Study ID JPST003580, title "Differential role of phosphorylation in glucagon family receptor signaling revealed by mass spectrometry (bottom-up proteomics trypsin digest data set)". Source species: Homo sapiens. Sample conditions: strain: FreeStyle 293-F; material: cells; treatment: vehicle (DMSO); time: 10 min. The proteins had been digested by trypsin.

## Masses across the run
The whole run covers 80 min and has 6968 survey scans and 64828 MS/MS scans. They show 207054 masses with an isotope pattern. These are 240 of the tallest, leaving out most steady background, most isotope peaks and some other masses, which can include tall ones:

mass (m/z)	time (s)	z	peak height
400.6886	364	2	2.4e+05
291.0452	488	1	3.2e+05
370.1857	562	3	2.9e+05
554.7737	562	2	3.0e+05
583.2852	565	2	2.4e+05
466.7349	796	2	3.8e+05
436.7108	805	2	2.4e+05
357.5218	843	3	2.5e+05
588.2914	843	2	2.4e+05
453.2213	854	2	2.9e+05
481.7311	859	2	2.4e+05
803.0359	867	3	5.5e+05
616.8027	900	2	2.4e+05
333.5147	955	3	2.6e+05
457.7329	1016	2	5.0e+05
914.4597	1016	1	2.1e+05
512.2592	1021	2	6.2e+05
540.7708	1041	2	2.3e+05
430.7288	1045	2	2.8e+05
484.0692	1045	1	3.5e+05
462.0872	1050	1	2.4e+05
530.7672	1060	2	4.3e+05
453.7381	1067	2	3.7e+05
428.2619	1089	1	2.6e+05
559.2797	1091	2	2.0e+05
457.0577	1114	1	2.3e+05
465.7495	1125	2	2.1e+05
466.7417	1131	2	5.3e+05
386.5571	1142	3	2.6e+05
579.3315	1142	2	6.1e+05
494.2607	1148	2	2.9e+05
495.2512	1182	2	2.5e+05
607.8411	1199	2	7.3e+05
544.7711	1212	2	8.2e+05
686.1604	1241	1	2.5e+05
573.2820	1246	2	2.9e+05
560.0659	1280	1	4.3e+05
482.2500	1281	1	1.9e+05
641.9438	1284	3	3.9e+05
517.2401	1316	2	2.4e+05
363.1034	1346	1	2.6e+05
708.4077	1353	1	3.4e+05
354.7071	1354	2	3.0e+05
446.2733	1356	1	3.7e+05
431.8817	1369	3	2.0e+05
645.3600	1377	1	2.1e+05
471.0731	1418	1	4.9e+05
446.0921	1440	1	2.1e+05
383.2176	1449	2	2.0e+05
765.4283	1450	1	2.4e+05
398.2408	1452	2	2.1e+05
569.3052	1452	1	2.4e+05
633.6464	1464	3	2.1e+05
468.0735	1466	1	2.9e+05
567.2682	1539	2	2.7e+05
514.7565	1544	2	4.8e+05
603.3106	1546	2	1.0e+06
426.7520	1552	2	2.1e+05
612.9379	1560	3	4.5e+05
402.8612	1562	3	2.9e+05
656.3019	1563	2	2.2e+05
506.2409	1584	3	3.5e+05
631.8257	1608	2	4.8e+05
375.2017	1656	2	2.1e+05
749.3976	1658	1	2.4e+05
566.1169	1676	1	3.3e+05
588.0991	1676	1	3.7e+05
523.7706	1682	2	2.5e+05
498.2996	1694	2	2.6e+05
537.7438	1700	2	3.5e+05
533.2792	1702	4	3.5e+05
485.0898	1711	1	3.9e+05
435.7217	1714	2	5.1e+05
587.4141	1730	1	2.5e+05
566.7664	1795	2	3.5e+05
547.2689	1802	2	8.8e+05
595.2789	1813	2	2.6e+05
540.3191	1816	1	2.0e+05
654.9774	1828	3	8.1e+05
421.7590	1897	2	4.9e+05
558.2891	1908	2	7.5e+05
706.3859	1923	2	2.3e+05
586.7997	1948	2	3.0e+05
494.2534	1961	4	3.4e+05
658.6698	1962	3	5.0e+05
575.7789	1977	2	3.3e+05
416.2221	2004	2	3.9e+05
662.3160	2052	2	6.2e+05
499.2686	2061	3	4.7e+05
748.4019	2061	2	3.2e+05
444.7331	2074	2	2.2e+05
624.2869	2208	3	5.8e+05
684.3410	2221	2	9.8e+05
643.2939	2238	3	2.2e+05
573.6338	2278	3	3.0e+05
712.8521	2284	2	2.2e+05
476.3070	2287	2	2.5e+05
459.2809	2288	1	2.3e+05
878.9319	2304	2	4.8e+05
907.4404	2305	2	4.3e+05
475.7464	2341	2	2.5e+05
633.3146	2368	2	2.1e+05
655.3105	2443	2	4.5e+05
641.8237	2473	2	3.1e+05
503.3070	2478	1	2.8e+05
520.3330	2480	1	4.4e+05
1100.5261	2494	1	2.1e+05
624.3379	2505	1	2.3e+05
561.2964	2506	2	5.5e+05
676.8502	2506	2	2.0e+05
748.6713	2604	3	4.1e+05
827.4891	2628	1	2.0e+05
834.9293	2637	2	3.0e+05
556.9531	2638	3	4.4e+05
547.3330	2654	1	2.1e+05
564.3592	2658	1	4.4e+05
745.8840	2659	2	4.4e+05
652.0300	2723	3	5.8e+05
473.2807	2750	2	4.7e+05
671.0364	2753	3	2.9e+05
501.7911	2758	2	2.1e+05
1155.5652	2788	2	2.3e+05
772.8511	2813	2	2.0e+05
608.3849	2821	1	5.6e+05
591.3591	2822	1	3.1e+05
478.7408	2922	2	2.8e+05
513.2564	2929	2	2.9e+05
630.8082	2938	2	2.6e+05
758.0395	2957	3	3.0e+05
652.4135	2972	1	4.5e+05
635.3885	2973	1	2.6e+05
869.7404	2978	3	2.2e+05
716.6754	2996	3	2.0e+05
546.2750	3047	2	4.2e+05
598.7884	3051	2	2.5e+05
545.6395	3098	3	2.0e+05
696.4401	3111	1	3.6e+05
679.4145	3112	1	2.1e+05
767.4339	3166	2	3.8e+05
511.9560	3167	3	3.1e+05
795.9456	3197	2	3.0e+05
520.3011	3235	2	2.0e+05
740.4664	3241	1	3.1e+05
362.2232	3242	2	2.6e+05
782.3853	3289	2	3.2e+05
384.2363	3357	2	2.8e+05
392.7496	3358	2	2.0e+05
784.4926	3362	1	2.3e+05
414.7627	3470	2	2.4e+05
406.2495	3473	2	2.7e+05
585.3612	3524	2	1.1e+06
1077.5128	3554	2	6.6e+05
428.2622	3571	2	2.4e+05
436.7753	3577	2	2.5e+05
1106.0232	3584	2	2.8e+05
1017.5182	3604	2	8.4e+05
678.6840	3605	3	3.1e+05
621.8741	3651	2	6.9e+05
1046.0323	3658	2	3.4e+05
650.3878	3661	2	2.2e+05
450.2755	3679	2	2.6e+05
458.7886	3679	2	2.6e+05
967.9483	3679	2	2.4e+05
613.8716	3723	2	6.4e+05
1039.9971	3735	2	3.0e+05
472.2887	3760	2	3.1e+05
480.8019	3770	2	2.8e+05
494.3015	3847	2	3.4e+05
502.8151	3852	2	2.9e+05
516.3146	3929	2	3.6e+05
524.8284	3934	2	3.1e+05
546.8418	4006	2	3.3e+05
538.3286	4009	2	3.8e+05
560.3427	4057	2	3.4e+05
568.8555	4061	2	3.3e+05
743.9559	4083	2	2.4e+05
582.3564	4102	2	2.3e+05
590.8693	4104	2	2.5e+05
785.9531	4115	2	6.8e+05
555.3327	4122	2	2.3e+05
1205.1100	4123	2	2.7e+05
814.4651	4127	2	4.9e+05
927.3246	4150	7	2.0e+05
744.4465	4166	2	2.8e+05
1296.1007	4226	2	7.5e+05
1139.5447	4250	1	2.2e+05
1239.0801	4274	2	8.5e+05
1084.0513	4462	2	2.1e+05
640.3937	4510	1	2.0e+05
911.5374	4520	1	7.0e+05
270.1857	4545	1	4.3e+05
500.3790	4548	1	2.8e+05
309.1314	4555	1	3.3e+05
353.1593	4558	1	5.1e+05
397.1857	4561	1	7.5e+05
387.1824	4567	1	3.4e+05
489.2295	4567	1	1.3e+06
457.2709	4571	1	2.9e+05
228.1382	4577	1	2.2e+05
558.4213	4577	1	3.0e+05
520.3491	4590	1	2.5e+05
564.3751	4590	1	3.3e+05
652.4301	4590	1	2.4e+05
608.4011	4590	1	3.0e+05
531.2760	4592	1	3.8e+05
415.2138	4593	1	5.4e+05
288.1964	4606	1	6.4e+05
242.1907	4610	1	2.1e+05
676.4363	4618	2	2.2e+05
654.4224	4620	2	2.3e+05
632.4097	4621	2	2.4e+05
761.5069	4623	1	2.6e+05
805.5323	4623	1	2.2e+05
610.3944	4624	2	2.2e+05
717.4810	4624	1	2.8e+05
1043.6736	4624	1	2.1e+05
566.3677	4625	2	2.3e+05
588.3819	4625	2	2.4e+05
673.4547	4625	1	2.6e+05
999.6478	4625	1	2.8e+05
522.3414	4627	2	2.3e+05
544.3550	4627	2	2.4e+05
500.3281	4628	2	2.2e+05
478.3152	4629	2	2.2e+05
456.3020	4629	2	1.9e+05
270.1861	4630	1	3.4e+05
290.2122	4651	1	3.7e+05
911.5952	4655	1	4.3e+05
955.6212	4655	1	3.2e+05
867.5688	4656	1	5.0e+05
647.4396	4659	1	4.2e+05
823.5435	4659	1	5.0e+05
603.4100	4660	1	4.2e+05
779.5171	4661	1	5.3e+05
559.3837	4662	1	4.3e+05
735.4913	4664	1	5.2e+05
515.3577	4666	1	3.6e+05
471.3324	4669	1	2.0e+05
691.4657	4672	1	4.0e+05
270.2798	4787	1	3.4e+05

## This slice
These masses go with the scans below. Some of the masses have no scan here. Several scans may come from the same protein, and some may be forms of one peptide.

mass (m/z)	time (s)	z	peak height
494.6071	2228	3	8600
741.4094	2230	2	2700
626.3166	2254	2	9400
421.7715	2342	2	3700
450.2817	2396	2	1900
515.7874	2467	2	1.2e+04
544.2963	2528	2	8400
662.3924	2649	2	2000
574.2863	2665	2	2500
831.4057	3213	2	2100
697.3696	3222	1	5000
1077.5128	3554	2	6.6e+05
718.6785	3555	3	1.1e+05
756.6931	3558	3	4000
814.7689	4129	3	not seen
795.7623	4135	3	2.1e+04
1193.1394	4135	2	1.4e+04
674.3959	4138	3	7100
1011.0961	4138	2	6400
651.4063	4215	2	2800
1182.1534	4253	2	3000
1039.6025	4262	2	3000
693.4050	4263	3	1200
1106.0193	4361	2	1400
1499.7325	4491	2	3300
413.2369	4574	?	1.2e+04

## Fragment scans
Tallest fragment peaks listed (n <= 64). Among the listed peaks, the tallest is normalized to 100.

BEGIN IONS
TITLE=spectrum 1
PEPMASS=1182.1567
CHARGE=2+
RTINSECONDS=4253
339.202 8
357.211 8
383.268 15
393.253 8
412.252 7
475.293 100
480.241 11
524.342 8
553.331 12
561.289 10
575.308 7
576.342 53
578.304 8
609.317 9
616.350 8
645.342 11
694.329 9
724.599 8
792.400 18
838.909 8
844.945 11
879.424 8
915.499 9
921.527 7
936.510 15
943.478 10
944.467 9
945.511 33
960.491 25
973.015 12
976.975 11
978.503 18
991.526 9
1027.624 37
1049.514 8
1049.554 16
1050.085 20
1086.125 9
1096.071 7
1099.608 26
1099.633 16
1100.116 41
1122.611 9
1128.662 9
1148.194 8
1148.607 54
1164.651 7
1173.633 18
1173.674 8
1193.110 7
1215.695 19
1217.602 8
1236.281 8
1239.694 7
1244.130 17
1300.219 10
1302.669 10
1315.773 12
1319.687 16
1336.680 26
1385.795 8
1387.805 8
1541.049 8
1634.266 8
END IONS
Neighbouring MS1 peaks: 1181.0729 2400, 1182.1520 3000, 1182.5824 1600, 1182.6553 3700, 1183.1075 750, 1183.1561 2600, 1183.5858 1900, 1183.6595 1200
Plausible peptides:
1. QNHVVDVSVAVSTPAGLITPIVF 98%
From: Dihydrolipoyllysine-residue acetyltransferase component of pyruvate dehydrogenase complex, mitochondrial (DLAT, P10515)
Matched peaks:
  339.202 internal-PAGL
  357.211 internal-VSVA
  475.293 y4
  553.331 internal-PAGLIT
  576.342 y5
  578.304 b5
  609.317 b12-H2O²⁺
  792.400 b7
  879.424 b8
  936.510 b19-NH3²⁺
  960.491 b9-H2O
  978.503 b9
  1027.624 y10
  1049.554 b10
  1050.085 b21²⁺
  1099.608 b22²⁺
  1100.116 b22²⁺ M+1
  1128.662 y11
  1148.607 b11
  1173.633 precursor-NH3²⁺
  1215.695 y12
  1336.680 b13
  1385.795 y14

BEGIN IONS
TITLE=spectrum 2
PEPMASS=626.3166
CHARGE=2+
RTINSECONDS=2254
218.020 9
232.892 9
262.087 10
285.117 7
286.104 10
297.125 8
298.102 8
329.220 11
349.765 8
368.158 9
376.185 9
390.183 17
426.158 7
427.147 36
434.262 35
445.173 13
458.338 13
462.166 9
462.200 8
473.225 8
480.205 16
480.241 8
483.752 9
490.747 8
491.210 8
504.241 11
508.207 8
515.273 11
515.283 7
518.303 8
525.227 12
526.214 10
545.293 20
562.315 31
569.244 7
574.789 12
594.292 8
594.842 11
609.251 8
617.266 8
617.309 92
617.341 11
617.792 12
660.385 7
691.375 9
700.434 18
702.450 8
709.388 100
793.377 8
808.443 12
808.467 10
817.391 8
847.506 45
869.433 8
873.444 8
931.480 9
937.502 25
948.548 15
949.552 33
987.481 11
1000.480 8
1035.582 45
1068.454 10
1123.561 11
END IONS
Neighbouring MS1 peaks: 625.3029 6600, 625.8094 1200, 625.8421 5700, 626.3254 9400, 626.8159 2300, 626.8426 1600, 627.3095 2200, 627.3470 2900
Plausible peptides:
1. QGEEVFQSLSK 99%
From: Stalled ribosome sensor GCN1 (GCN1, Q92616)
Matched peaks:
  298.102 b3-NH3
  329.220 y3-H2O
  376.185 internal-EVF
  426.158 b4-H2O
  427.147 b4-NH3
  434.262 y4
  525.227 b5-H2O
  526.214 b5-NH3
  545.293 y5-NH3
  562.315 y5
  617.309 precursor-H2O²⁺
  691.375 y6-H2O
  709.388 y6
  808.467 y7
  937.502 y8
  1000.480 b9-H2O
  1123.561 y10
Probable co-eluting peptide: TNSTFNQVVLK/2 at m/z 625.84, with y4 458.338, y6 700.434, y7 847.506, y8 948.548, y9 1035.582

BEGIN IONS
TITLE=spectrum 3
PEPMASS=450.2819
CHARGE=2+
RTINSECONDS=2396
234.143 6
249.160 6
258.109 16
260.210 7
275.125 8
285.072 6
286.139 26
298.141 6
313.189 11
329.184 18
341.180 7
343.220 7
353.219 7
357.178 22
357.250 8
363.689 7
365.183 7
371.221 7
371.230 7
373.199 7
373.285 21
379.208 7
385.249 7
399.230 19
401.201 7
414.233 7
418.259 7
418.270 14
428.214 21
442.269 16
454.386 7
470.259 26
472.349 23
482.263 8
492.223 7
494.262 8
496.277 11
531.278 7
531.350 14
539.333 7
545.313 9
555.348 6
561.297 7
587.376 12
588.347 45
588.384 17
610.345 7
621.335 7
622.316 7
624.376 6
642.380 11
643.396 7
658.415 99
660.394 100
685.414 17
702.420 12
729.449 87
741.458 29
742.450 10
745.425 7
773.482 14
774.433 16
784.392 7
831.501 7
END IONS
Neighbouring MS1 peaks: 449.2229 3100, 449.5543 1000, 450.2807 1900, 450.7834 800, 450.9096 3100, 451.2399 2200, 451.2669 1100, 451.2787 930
Plausible peptides:
1. [Carbamidomethyl]-LAADVILK 90%
From: Protein CIP2A (CIP2A, Q8TCG1)
Matched peaks:
  258.109 internal-AAD
  286.139 internal-ADV
  313.189 b3
  357.178 internal-AADV
  373.285 y3
  428.214 b4
  472.349 y4
  587.376 y5
  658.415 y6
  729.449 y7

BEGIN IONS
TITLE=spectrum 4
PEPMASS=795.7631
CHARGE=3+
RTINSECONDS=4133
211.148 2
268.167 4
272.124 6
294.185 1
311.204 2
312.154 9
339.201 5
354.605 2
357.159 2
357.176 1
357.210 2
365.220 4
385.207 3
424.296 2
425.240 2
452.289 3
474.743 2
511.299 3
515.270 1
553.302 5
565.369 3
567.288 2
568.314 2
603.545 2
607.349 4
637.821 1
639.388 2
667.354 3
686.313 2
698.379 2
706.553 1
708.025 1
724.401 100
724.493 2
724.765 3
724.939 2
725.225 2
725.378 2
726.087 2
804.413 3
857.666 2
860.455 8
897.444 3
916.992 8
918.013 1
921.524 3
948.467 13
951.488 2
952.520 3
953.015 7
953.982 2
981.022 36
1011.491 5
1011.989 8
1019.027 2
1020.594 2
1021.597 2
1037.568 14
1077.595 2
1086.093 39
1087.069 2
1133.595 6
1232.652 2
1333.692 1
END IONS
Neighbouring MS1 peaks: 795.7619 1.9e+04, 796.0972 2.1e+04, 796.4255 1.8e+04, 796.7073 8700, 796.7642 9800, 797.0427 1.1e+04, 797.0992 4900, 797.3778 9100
Plausible peptides:
1. DVPIGAIIC[Carbamidomethyl]ITVGKPEDIEAFK 99%
From: Dihydrolipoyllysine-residue acetyltransferase component of pyruvate dehydrogenase complex, mitochondrial (DLAT, P10515)
Matched peaks:
  268.167 internal-PIG
  294.185 y2
  312.154 b3
  339.201 internal-PIGA
  365.220 y3
  425.240 b4
  452.289 internal-PIGAI
  474.743 y8²⁺
  553.302 b6
  565.369 internal-PIGAII
  567.288 y10²⁺
  607.349 y5
  667.354 y12²⁺
  724.401 y20³⁺
  860.455 y15²⁺
  916.992 y16²⁺
  948.467 y8
  952.520 y17²⁺
  981.022 y18²⁺
  1037.568 y19²⁺
  1077.595 y20-NH3²⁺
  1086.093 y20²⁺
  1133.595 y10
  1232.652 y11
  1333.692 y12

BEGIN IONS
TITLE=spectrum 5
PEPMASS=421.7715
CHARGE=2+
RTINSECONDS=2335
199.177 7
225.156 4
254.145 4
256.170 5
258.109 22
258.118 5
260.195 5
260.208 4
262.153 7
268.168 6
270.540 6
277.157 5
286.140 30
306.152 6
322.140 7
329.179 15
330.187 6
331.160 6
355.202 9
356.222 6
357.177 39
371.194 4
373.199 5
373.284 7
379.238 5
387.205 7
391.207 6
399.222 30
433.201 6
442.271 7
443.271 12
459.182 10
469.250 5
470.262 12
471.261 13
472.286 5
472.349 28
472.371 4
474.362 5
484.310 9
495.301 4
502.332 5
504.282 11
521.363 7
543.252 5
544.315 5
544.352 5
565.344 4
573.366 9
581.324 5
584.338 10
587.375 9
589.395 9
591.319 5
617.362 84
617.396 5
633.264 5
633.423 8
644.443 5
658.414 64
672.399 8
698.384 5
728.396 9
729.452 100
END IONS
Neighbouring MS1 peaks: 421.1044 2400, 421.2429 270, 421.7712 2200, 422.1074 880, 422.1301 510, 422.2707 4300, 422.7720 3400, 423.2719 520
Compared with scan 3, the neutral mass is about 57.02 Da lighter. Shared peaks include scan 3's y3, y4, y5, y6 and y7. Moved by the same mass: that scan's b4 to 371.194.
Plausible peptides:
1. LAADVILK 99%
From: Protein CIP2A (CIP2A, Q8TCG1)
Matched peaks:
  258.109 internal-AAD
  260.195 y2
  286.140 internal-ADV
  356.222 y7-H2O²⁺
  357.177 internal-AADV
  371.194 b4
  373.284 y3
  399.222 internal-ADVI
  470.262 b5
  472.349 y4
  587.375 y5
  658.414 y6
  729.452 y7

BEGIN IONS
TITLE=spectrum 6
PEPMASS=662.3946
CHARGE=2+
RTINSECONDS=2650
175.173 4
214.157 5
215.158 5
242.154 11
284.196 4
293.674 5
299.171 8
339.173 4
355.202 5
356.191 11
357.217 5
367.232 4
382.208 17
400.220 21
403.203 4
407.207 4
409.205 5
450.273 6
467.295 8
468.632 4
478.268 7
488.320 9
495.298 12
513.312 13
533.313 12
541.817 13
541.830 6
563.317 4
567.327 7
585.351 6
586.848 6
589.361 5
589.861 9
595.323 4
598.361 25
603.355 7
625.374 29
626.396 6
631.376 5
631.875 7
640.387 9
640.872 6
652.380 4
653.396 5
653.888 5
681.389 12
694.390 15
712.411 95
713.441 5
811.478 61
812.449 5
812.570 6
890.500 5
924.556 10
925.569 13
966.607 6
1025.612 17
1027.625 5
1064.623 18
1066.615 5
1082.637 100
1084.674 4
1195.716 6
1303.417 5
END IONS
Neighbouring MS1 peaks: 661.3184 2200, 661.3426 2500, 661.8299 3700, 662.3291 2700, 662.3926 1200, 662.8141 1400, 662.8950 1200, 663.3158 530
Plausible peptides:
1. [Carbamidomethyl]-ALGTLVSHVTLR 85%
From: Stalled ribosome sensor GCN1 (GCN1, Q92616)
Matched peaks:
  214.157 a2
  242.154 b2
  299.171 b3
  382.208 b4-H2O
  400.220 b4
  488.320 y4
  495.298 b5-H2O
  513.312 b5
  533.313 y10-NH3²⁺
  541.817 y10²⁺
  589.361 y11-H2O²⁺
  598.361 y11²⁺
  625.374 y5
  653.396 precursor-H2O²⁺
  653.888 precursor-NH3²⁺
  681.389 b7-H2O
  694.390 y6-H2O
  712.411 y6
  811.478 y7
  924.556 y8
  1025.612 y9
  1064.623 y10-H2O
  1082.637 y10
  1195.716 y11

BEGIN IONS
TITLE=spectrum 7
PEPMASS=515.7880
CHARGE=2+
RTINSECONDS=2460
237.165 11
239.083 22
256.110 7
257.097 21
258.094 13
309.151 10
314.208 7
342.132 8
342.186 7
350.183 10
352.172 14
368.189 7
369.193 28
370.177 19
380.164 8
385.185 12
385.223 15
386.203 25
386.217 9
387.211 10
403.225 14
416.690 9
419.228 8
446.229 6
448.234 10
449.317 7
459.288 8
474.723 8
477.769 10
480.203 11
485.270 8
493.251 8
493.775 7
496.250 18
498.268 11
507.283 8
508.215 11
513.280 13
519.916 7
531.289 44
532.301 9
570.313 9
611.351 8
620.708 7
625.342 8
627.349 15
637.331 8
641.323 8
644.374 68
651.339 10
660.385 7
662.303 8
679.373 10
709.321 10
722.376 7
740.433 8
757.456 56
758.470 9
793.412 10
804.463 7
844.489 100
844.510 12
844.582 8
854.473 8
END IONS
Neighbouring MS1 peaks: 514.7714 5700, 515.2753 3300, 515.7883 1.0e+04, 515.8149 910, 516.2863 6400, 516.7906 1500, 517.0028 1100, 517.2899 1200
Plausible peptides:
1. WSLLQQQK 99%
From: Keratin, type II cytoskeletal 8 (KRT8, P05787) (or a close relative)
Matched peaks:
  256.110 b2-H2O
  314.208 internal-SLL
  369.193 b3-H2O
  385.185 internal-QQQ
  386.203 y3-NH3
  403.225 y3
  498.268 internal-LQQQ
  513.280 y4-H2O
  531.289 y4
  627.349 y5-NH3
  644.374 y5
  740.433 y6-NH3
  757.456 y6
  844.489 y7

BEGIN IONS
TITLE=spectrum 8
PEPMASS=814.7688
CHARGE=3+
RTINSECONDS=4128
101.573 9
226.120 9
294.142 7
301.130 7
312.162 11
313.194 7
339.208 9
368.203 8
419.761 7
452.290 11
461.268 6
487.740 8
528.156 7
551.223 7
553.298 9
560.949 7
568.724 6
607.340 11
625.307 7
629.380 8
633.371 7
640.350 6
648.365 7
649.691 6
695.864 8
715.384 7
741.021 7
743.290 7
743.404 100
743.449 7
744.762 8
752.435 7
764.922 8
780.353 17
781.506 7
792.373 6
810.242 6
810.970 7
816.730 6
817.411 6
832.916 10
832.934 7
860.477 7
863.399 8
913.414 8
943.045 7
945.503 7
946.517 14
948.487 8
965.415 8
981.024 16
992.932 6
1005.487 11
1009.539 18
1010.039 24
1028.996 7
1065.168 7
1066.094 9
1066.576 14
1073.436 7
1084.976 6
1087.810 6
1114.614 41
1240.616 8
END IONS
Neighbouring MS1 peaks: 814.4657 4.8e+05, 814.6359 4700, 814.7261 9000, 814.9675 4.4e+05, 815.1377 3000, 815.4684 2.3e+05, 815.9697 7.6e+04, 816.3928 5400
Plausible peptides:
1. DVPIGAIIC[Carbamidomethyl]ITVGKPE[Carbamidomethyl]DIEAFK 20%
2. DVPIGAIIC[Carbamidomethyl]ITVGKPED[Carbamidomethyl]IEAFK 15%
Too few site-determining ions to place the modification firmly.
From: Dihydrolipoyllysine-residue acetyltransferase component of pyruvate dehydrogenase complex, mitochondrial (DLAT, P10515), if the peptide is right
Matched peaks (best match):
  294.142 b3-H2O
  312.162 b3
  452.290 internal-PIGAI
  553.298 b6
  607.340 y5
  648.365 b7-H2O
  695.864 y12²⁺
  743.404 y13-H2O²⁺
  945.503 y16²⁺
  981.024 y17²⁺
  1005.487 y8
  1009.539 y18²⁺
  1010.039 y18²⁺ M+1
  1066.094 y19²⁺
  1114.614 y20²⁺

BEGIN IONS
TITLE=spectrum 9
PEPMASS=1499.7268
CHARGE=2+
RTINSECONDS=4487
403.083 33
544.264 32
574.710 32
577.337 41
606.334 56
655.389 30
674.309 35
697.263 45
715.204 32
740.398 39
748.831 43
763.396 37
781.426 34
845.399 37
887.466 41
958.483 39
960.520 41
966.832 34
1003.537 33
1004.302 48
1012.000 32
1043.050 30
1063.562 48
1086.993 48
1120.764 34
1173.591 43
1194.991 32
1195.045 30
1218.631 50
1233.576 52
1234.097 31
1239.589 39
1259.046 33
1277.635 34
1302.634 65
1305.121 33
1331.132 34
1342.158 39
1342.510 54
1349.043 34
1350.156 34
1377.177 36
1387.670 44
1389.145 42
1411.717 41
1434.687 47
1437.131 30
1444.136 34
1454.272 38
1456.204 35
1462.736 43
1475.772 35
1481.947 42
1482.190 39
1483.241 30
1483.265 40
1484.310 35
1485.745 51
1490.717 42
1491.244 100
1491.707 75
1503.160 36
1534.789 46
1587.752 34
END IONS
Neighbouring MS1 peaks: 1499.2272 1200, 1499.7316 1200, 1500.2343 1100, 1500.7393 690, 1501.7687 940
Plausible peptides: no confident match

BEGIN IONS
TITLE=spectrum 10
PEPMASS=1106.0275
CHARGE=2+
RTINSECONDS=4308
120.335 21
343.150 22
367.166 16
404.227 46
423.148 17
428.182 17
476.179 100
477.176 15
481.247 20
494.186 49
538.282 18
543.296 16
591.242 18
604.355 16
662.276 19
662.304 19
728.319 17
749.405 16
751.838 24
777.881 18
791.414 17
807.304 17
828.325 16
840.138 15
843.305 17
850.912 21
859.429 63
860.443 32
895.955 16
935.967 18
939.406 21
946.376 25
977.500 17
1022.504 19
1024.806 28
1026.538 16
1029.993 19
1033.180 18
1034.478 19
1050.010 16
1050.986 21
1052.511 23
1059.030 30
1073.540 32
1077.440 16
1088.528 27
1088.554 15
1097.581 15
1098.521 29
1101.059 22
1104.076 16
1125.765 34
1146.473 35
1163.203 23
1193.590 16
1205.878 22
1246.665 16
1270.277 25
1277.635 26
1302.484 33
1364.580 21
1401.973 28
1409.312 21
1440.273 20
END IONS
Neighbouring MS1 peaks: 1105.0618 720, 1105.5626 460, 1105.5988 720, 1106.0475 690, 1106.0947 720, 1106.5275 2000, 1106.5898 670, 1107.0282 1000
Plausible peptides:
1. [Carbamidomethyl]-YDSAPATDGSGTALGWTVAWK 40%
From: Streptavidin (P22629, Streptomyces avidinii), a common contaminant, if the peptide is right
Matched peaks:
  404.227 y3
  423.148 b3
  476.179 b4-H2O
  494.186 b4
  591.242 b5
  604.355 y5
  662.276 b6
  850.912 y17-NH3²⁺
  859.429 y17²⁺
  1364.580 b14

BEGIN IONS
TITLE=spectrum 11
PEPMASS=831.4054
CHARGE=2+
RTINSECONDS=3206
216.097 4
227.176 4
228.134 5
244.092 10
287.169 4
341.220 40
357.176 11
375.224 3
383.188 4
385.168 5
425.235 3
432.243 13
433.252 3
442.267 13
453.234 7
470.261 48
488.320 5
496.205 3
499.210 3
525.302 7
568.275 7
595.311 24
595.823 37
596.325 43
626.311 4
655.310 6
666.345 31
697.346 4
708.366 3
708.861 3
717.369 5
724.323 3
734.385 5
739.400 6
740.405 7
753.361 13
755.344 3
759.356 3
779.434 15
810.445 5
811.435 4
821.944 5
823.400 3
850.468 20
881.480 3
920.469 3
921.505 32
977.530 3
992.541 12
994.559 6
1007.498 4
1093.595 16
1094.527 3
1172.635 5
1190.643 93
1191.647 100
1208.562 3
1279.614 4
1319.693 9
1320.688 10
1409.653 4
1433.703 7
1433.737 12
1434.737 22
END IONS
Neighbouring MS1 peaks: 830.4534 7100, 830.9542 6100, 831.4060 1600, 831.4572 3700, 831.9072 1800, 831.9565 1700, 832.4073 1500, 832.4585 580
Plausible peptides:
1. [Carbamidomethyl]-VPEANSSWMDTVIR 40%
From: Dihydrolipoyllysine-residue acetyltransferase component of pyruvate dehydrogenase complex, mitochondrial (DLAT, P10515), if the peptide is right
Matched peaks:
  383.188 b3
  488.320 y4
  568.275 b5
  655.310 b6
  717.369 y6-NH3
  724.323 b7-H2O
  734.385 y6
  753.361 y13²⁺
  920.469 y7
  1007.498 y8
  1094.527 y9
  1208.562 y10
  1279.614 y11

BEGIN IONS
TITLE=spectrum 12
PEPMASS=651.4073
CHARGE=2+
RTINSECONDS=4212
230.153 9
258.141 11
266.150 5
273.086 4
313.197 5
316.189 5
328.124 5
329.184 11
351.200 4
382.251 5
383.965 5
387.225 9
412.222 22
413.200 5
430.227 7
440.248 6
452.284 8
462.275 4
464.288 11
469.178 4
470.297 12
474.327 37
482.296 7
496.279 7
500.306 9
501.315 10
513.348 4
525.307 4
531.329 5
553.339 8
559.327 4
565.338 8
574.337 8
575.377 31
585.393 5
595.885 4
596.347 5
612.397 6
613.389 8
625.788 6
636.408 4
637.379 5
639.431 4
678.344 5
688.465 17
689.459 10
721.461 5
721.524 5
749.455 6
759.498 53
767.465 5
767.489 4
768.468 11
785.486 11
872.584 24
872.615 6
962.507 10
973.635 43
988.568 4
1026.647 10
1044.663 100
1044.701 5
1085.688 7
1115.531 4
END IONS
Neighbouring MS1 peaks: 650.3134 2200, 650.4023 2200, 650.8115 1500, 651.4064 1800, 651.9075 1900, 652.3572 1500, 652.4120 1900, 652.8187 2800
Plausible peptides:
1. [Carbamidomethyl]-SIATLAITTLLK 60%
From: Coatomer subunit gamma-2 (COPG2, Q9UBF2) (or a close relative), if the peptide is right
Matched peaks:
  230.153 a2
  258.141 b2
  316.189 internal-ITT
  329.184 b3
  387.225 internal-AITT
  412.222 b4-H2O
  430.227 b4
  474.327 y4
  525.307 b5-H2O
  575.377 y5
  596.347 b6-H2O
  688.465 y6
  759.498 y7
  872.584 y8
  973.635 y9
  1026.647 y10-H2O
  1044.663 y10

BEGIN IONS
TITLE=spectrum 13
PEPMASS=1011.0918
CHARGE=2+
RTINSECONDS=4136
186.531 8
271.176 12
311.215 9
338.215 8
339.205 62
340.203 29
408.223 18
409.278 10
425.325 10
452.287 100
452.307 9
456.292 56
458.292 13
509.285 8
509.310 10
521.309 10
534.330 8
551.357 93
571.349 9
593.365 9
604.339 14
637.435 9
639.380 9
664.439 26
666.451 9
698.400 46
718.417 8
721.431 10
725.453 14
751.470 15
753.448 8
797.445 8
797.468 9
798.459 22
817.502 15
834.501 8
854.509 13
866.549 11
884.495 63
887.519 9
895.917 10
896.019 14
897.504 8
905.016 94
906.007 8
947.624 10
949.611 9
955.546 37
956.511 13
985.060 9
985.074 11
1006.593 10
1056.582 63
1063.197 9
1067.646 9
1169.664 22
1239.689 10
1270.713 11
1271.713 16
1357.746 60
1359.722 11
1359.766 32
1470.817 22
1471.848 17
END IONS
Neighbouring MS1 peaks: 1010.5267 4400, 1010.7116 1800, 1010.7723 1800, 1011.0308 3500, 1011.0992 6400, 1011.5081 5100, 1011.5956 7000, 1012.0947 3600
Plausible peptides:
1. VLPQLISTITASVQNPALR 99%
From: Stalled ribosome sensor GCN1 (GCN1, Q92616)
Matched peaks:
  271.176 y2-NH3
  339.205 internal-LPQ
  452.287 internal-LPQL
  456.292 y4
  534.330 b5-NH3
  551.357 b5
  664.439 b6
  698.400 y6
  751.470 b7
  797.468 y7
  834.501 b8-H2O
  884.495 y8
  896.019 y17-H2O²⁺
  905.016 y17²⁺
  1056.582 y10
  1169.664 y11
  1270.713 y12
  1271.713 y12 M+1
  1357.746 y13
  1470.817 y14

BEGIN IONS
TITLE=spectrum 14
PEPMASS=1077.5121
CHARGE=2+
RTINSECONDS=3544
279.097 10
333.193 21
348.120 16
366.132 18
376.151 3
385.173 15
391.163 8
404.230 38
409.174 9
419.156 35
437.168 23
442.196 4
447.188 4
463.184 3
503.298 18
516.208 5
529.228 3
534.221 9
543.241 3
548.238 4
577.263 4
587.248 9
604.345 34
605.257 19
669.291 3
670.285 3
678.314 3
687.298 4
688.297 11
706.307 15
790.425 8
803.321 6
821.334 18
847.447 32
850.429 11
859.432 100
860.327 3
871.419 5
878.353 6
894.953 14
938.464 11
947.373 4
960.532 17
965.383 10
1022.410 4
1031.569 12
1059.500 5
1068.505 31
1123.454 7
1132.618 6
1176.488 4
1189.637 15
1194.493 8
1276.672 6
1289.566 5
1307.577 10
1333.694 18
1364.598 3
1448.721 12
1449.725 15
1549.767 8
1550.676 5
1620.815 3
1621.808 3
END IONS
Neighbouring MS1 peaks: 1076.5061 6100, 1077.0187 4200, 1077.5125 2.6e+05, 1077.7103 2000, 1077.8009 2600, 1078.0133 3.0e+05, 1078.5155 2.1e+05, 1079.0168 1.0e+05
Plausible peptides:
1. YDSAPATDGSGTALGWTVAWK 95%
From: Streptavidin (P22629, Streptomyces avidinii), a common contaminant
Matched peaks:
  279.097 b2
  333.193 y2
  348.120 b3-H2O
  366.132 b3
  385.173 internal-PATD
  404.230 y3
  409.174 a4
  419.156 b4-H2O
  437.168 b4
  442.196 internal-PATDG
  503.298 y4
  516.208 b5-H2O
  529.228 internal-PATDGS
  534.221 b5
  577.263 a6
  587.248 b6-H2O
  604.345 y5
  605.257 b6
  678.314 a7
  688.297 b7-H2O
  706.307 b7
  790.425 y6
  803.321 b8-H2O
  821.334 b8
  847.447 y7
  850.429 y17-H2O²⁺
  859.432 y17²⁺
  878.353 b9
  894.953 y18²⁺
  938.464 y19²⁺
  947.373 b10-H2O
  960.532 y8
  965.383 b10
  1022.410 b11
  1031.569 y9
  1068.505 precursor-H2O²⁺
  1123.454 b12
  1132.618 y10
  1176.488 b13-H2O
  1189.637 y11
  1194.493 b13
  1276.672 y12
  1289.566 b14-H2O
  1307.577 b14
  1333.694 y13
  1364.598 b15
  1448.721 y14
  1449.725 y14 M+1
  1549.767 y15
  1550.676 b16
  1620.815 y16
  1621.808 y16 M+1

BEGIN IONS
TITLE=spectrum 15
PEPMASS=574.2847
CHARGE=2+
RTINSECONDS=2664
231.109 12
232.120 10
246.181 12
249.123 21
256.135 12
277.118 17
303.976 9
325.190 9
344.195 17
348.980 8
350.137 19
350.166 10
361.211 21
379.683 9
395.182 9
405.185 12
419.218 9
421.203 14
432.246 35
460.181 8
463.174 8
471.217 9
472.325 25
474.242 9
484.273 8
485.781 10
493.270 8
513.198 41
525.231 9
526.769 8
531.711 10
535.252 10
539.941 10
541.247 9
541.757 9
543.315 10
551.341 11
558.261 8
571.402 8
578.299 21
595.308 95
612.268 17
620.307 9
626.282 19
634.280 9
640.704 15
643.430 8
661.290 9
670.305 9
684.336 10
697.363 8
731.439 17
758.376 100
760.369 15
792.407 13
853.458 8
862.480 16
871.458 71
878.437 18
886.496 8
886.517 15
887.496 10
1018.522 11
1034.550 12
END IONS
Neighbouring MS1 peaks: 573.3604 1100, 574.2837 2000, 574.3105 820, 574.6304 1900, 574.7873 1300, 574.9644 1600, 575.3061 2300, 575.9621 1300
Plausible peptides:
1. EFIYYADVK 99%
From: Ras-related protein Rab-9A (RAB9A, P51151) (or a close relative)
Matched peaks:
  246.181 y2
  249.123 a2
  277.118 b2
  350.137 internal-YAD
  361.211 y3
  379.683 y6²⁺
  432.246 y4
  513.198 internal-YYAD
  535.252 b4-H2O
  595.308 y5
  758.376 y6
  853.458 y7-H2O
  871.458 y7
  1018.522 y8

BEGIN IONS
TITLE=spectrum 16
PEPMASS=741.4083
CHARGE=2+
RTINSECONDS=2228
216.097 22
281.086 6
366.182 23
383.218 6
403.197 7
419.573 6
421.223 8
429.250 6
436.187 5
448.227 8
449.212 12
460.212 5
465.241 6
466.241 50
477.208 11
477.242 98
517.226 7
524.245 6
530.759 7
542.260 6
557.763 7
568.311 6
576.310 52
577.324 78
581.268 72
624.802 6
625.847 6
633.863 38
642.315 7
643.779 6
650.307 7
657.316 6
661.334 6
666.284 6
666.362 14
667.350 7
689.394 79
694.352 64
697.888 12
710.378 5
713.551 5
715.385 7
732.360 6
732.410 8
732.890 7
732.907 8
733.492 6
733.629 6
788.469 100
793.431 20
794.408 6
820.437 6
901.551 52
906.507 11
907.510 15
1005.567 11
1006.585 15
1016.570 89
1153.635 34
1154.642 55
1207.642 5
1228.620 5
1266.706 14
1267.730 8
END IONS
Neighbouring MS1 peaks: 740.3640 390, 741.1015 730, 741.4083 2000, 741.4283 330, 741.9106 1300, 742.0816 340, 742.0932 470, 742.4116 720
Plausible peptides:
1. SQIHDIVLVGGSTR 99%
From: Heat shock cognate 71 kDa protein (HSPA8, P11142)
Matched peaks:
  216.097 b2
  403.197 y4-NH3
  448.227 b4-H2O
  449.212 b4-NH3
  460.212 y5-NH3
  466.241 b4
  477.242 y5
  568.311 y11-H2O²⁺
  576.310 y6
  577.324 y11²⁺
  581.268 b5
  633.863 y12²⁺
  666.362 a6
  689.394 y7
  694.352 b6
  697.888 y13²⁺
  732.410 precursor-H2O²⁺
  732.890 precursor-NH3²⁺
  732.907 precursor-H2O²⁺ M+1
  788.469 y8
  793.431 b7
  901.551 y9
  906.507 b8
  1005.567 b9
  1016.570 y10
  1153.635 y11
  1266.706 y12

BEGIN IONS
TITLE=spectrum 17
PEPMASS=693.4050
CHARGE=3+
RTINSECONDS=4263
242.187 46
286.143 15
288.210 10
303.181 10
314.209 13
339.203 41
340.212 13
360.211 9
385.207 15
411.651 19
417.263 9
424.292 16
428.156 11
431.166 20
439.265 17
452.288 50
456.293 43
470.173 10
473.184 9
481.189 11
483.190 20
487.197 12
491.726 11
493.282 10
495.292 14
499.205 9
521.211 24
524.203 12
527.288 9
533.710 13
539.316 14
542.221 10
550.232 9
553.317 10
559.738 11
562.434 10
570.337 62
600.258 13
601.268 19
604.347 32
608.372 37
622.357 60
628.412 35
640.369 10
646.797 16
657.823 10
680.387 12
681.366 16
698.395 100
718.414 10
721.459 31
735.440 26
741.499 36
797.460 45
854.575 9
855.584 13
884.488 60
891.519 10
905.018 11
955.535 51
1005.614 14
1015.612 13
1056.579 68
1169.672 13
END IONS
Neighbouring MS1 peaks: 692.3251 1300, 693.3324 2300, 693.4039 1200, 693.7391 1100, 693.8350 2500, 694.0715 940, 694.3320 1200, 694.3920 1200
Compared with scan 13, this peptide measures about 57.02 Da heavier. Recurring here: scan 13's y4, y6, y7, y8, y10, y11 and y17²⁺. Moved by the same mass: scan 13's b5 to 608.372, b6 to 721.459.
Plausible peptides:
1. [Carbamidomethyl]-VLPQLISTITASVQNPALR 70%
From: Stalled ribosome sensor GCN1 (GCN1, Q92616), if the peptide is right
Matched peaks:
  242.187 a2
  314.209 internal-LIS
  339.203 internal-LPQ
  439.265 y4-NH3
  452.288 internal-LPQL
  456.293 y4
  495.292 b4
  539.316 internal-PQLIS
  553.317 y5-NH3
  570.337 y5
  608.372 b5
  640.369 internal-PQLIST
  681.366 y6-NH3
  698.395 y6
  721.459 b6
  797.460 y7
  884.488 y8
  891.519 b8-H2O
  905.018 y17²⁺
  955.535 y9
  1005.614 b9-NH3
  1056.579 y10
  1169.672 y11

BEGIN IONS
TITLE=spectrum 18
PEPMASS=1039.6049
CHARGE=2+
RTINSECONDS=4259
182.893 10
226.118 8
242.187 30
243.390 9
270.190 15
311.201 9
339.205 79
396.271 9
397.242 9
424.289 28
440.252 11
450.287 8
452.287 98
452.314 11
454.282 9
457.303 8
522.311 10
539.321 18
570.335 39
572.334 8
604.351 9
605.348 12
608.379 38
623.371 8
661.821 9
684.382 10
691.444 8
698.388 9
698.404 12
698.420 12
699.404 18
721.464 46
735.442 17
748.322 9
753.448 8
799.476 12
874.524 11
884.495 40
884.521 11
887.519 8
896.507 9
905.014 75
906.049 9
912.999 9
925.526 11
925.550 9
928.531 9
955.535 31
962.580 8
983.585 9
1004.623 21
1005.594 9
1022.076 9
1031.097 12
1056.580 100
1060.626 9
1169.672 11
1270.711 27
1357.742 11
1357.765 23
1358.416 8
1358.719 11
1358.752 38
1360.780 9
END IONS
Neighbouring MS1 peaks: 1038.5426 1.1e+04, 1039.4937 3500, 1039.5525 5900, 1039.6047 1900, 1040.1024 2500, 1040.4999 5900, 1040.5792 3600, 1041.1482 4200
Compared with scan 13, the neutral mass is about 57.03 Da heavier. Shared peaks include that scan's y6, y8, y10, y11, y12, y13 and y17²⁺. Shifted by that mass: that scan's b5 to 608.379, b6 to 721.464.
Plausible peptides:
1. [Carbamidomethyl]-VLPQLISTITASVQNPALR 75%
From: Stalled ribosome sensor GCN1 (GCN1, Q92616), if the peptide is right
Matched peaks:
  226.118 internal-PQ
  242.187 a2
  339.205 internal-LPQ
  452.287 internal-LPQL
  539.321 internal-PQLIS
  570.335 y5
  608.379 b5
  698.388 y6
  721.464 b6
  884.495 y8
  896.507 y17-NH3²⁺
  905.014 y17²⁺
  955.535 y9
  1004.623 b9-H2O
  1005.594 b9-NH3
  1031.097 precursor-NH3²⁺
  1056.580 y10
  1169.672 y11
  1270.711 y12
  1357.742 y13

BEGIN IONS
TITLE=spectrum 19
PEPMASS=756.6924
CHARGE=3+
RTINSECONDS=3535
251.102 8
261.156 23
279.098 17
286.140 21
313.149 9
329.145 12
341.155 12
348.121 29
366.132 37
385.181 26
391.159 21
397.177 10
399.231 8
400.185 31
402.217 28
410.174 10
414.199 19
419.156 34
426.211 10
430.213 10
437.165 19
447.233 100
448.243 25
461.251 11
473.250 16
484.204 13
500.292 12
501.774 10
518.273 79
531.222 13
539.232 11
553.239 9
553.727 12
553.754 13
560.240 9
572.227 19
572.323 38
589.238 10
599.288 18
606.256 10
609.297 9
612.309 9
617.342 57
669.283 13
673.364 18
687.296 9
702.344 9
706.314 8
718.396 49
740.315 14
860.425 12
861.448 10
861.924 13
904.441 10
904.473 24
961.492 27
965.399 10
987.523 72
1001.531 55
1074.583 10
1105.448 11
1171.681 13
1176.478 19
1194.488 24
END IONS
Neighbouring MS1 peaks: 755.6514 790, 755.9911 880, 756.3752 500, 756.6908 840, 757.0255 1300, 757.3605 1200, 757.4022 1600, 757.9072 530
Compared with scan 14, the neutral mass is about 114.05 Da heavier. The peaks in common include scan 14's b2, b3, b4, b7, b10 and b13. Shifted by that mass: that scan's y2 to 447.233 (y3 here), y3 to 518.273 (y4 here), y4 to 617.342 (y5 here), y5 to 718.396 (y6 here), y6 to 904.473 (y7 here).
Plausible peptides:
1. YDSAPATDGSGTALGWTVAWKN 99%
From: Streptavidin (P22629, Streptomyces avidinii), a common contaminant
Matched peaks:
  251.102 a2
  261.156 y2
  279.098 b2
  348.121 b3-H2O
  366.132 b3
  419.156 b4-H2O
  430.213 y3-NH3
  437.165 b4
  447.233 y3
  518.273 y4
  617.342 y5
  706.314 b7
  718.396 y6
  904.473 y7
  961.492 y8
  965.399 b10
  1074.583 y9
  1105.448 b12-H2O
  1176.478 b13-H2O
  1194.488 b13

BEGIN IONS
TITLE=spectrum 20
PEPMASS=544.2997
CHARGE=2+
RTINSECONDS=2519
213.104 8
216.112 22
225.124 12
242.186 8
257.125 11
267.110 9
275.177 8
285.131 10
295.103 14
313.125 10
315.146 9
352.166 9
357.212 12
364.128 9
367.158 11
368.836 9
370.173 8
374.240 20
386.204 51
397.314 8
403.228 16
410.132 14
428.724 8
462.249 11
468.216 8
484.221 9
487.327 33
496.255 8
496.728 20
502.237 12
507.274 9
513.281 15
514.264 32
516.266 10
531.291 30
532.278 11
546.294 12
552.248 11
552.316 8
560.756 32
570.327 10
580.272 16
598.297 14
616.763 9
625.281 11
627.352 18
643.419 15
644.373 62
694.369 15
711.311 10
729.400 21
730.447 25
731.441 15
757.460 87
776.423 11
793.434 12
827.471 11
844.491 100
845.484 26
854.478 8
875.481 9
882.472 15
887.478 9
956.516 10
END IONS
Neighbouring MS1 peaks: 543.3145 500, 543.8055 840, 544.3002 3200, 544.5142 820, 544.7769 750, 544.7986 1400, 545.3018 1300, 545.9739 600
Compared with scan 7, the neutral mass is about 57.02 Da heavier. Recurring here: scan 7's y3, y4, y5, y6 and y7.
Plausible peptides:
1. [Carbamidomethyl]-WSLLQQQK 90%
From: Keratin, type II cytoskeletal 8 (KRT8, P05787) (or a close relative)
Matched peaks:
  216.112 a1
  386.204 y3-NH3
  403.228 y3
  513.281 y4-H2O
  514.264 y4-NH3
  531.291 y4
  627.352 y5-NH3
  644.373 y5
  757.460 y6
  827.471 y7-NH3
  844.491 y7

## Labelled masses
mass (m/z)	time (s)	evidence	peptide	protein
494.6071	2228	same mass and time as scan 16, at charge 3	SQIHDIVLVGGSTR	HSPA8
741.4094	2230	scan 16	SQIHDIVLVGGSTR	HSPA8
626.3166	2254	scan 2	QGEEVFQSLSK	GCN1
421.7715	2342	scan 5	LAADVILK	CIP2A
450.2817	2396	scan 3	[Carbamidomethyl]-LAADVILK	CIP2A
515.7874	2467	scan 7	WSLLQQQK	KRT8 (or a close relative)
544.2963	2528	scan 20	[Carbamidomethyl]-WSLLQQQK	KRT8 (or a close relative)
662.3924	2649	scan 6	[Carbamidomethyl]-ALGTLVSHVTLR	GCN1
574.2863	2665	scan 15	EFIYYADVK	RAB9A (or a close relative)
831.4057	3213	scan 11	[Carbamidomethyl]-VPEANSSWMDTVIR (only a guess)	DLAT, if the peptide is right
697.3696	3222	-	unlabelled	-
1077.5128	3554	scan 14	YDSAPATDGSGTALGWTVAWK	Streptavidin (P22629) of Streptomyces avidinii, a contaminant
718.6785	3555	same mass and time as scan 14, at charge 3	YDSAPATDGSGTALGWTVAWK	Streptavidin (P22629) of Streptomyces avidinii, a contaminant
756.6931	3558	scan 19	YDSAPATDGSGTALGWTVAWKN	Streptavidin (P22629) of Streptomyces avidinii, a contaminant
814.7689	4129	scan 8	DVPIGAIIC[Carbamidomethyl]ITVGKPE[Carbamidomethyl]DIEAFK (only a guess)	DLAT, if the peptide is right
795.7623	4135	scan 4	DVPIGAIIC[Carbamidomethyl]ITVGKPEDIEAFK	DLAT
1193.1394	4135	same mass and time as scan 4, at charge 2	DVPIGAIIC[Carbamidomethyl]ITVGKPEDIEAFK	DLAT
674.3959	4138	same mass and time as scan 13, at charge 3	VLPQLISTITASVQNPALR	GCN1
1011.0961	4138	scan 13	VLPQLISTITASVQNPALR	GCN1
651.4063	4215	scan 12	[Carbamidomethyl]-SIATLAITTLLK (uncertain)	COPG2 (or a close relative), if the peptide is right
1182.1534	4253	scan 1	QNHVVDVSVAVSTPAGLITPIVF	DLAT
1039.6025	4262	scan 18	[Carbamidomethyl]-VLPQLISTITASVQNPALR (uncertain)	GCN1, if the peptide is right
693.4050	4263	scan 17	[Carbamidomethyl]-VLPQLISTITASVQNPALR (uncertain)	GCN1, if the peptide is right
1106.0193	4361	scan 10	[Carbamidomethyl]-YDSAPATDGSGTALGWTVAWK (only a guess)	Streptavidin (P22629) of Streptomyces avidinii, a contaminant, if the peptide is right
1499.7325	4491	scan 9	unlabelled	-
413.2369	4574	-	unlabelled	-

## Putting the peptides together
- Scans 1 and 4: 2 peptides of Dihydrolipoyllysine-residue acetyltransferase component of pyruvate dehydrogenase complex, mitochondrial (DLAT, P10515). These scans cover residues 156-177 and 505-527 of its 647 residues. Scans 8 and 11 may belong here too.
- Scans 2, 6 and 13: 3 peptides of Stalled ribosome sensor GCN1 (GCN1, Q92616). These scans cover residues 738-756, 915-926 and 2624-2634 of its 2671 residues. Scans 17 and 18 may belong here too.
- Scans 14 and 19: 2 peptides of Streptavidin (P22629, Streptomyces avidinii), a common contaminant. These scans cover residues 84-105 of its 183 residues. Scan 10 may belong here too.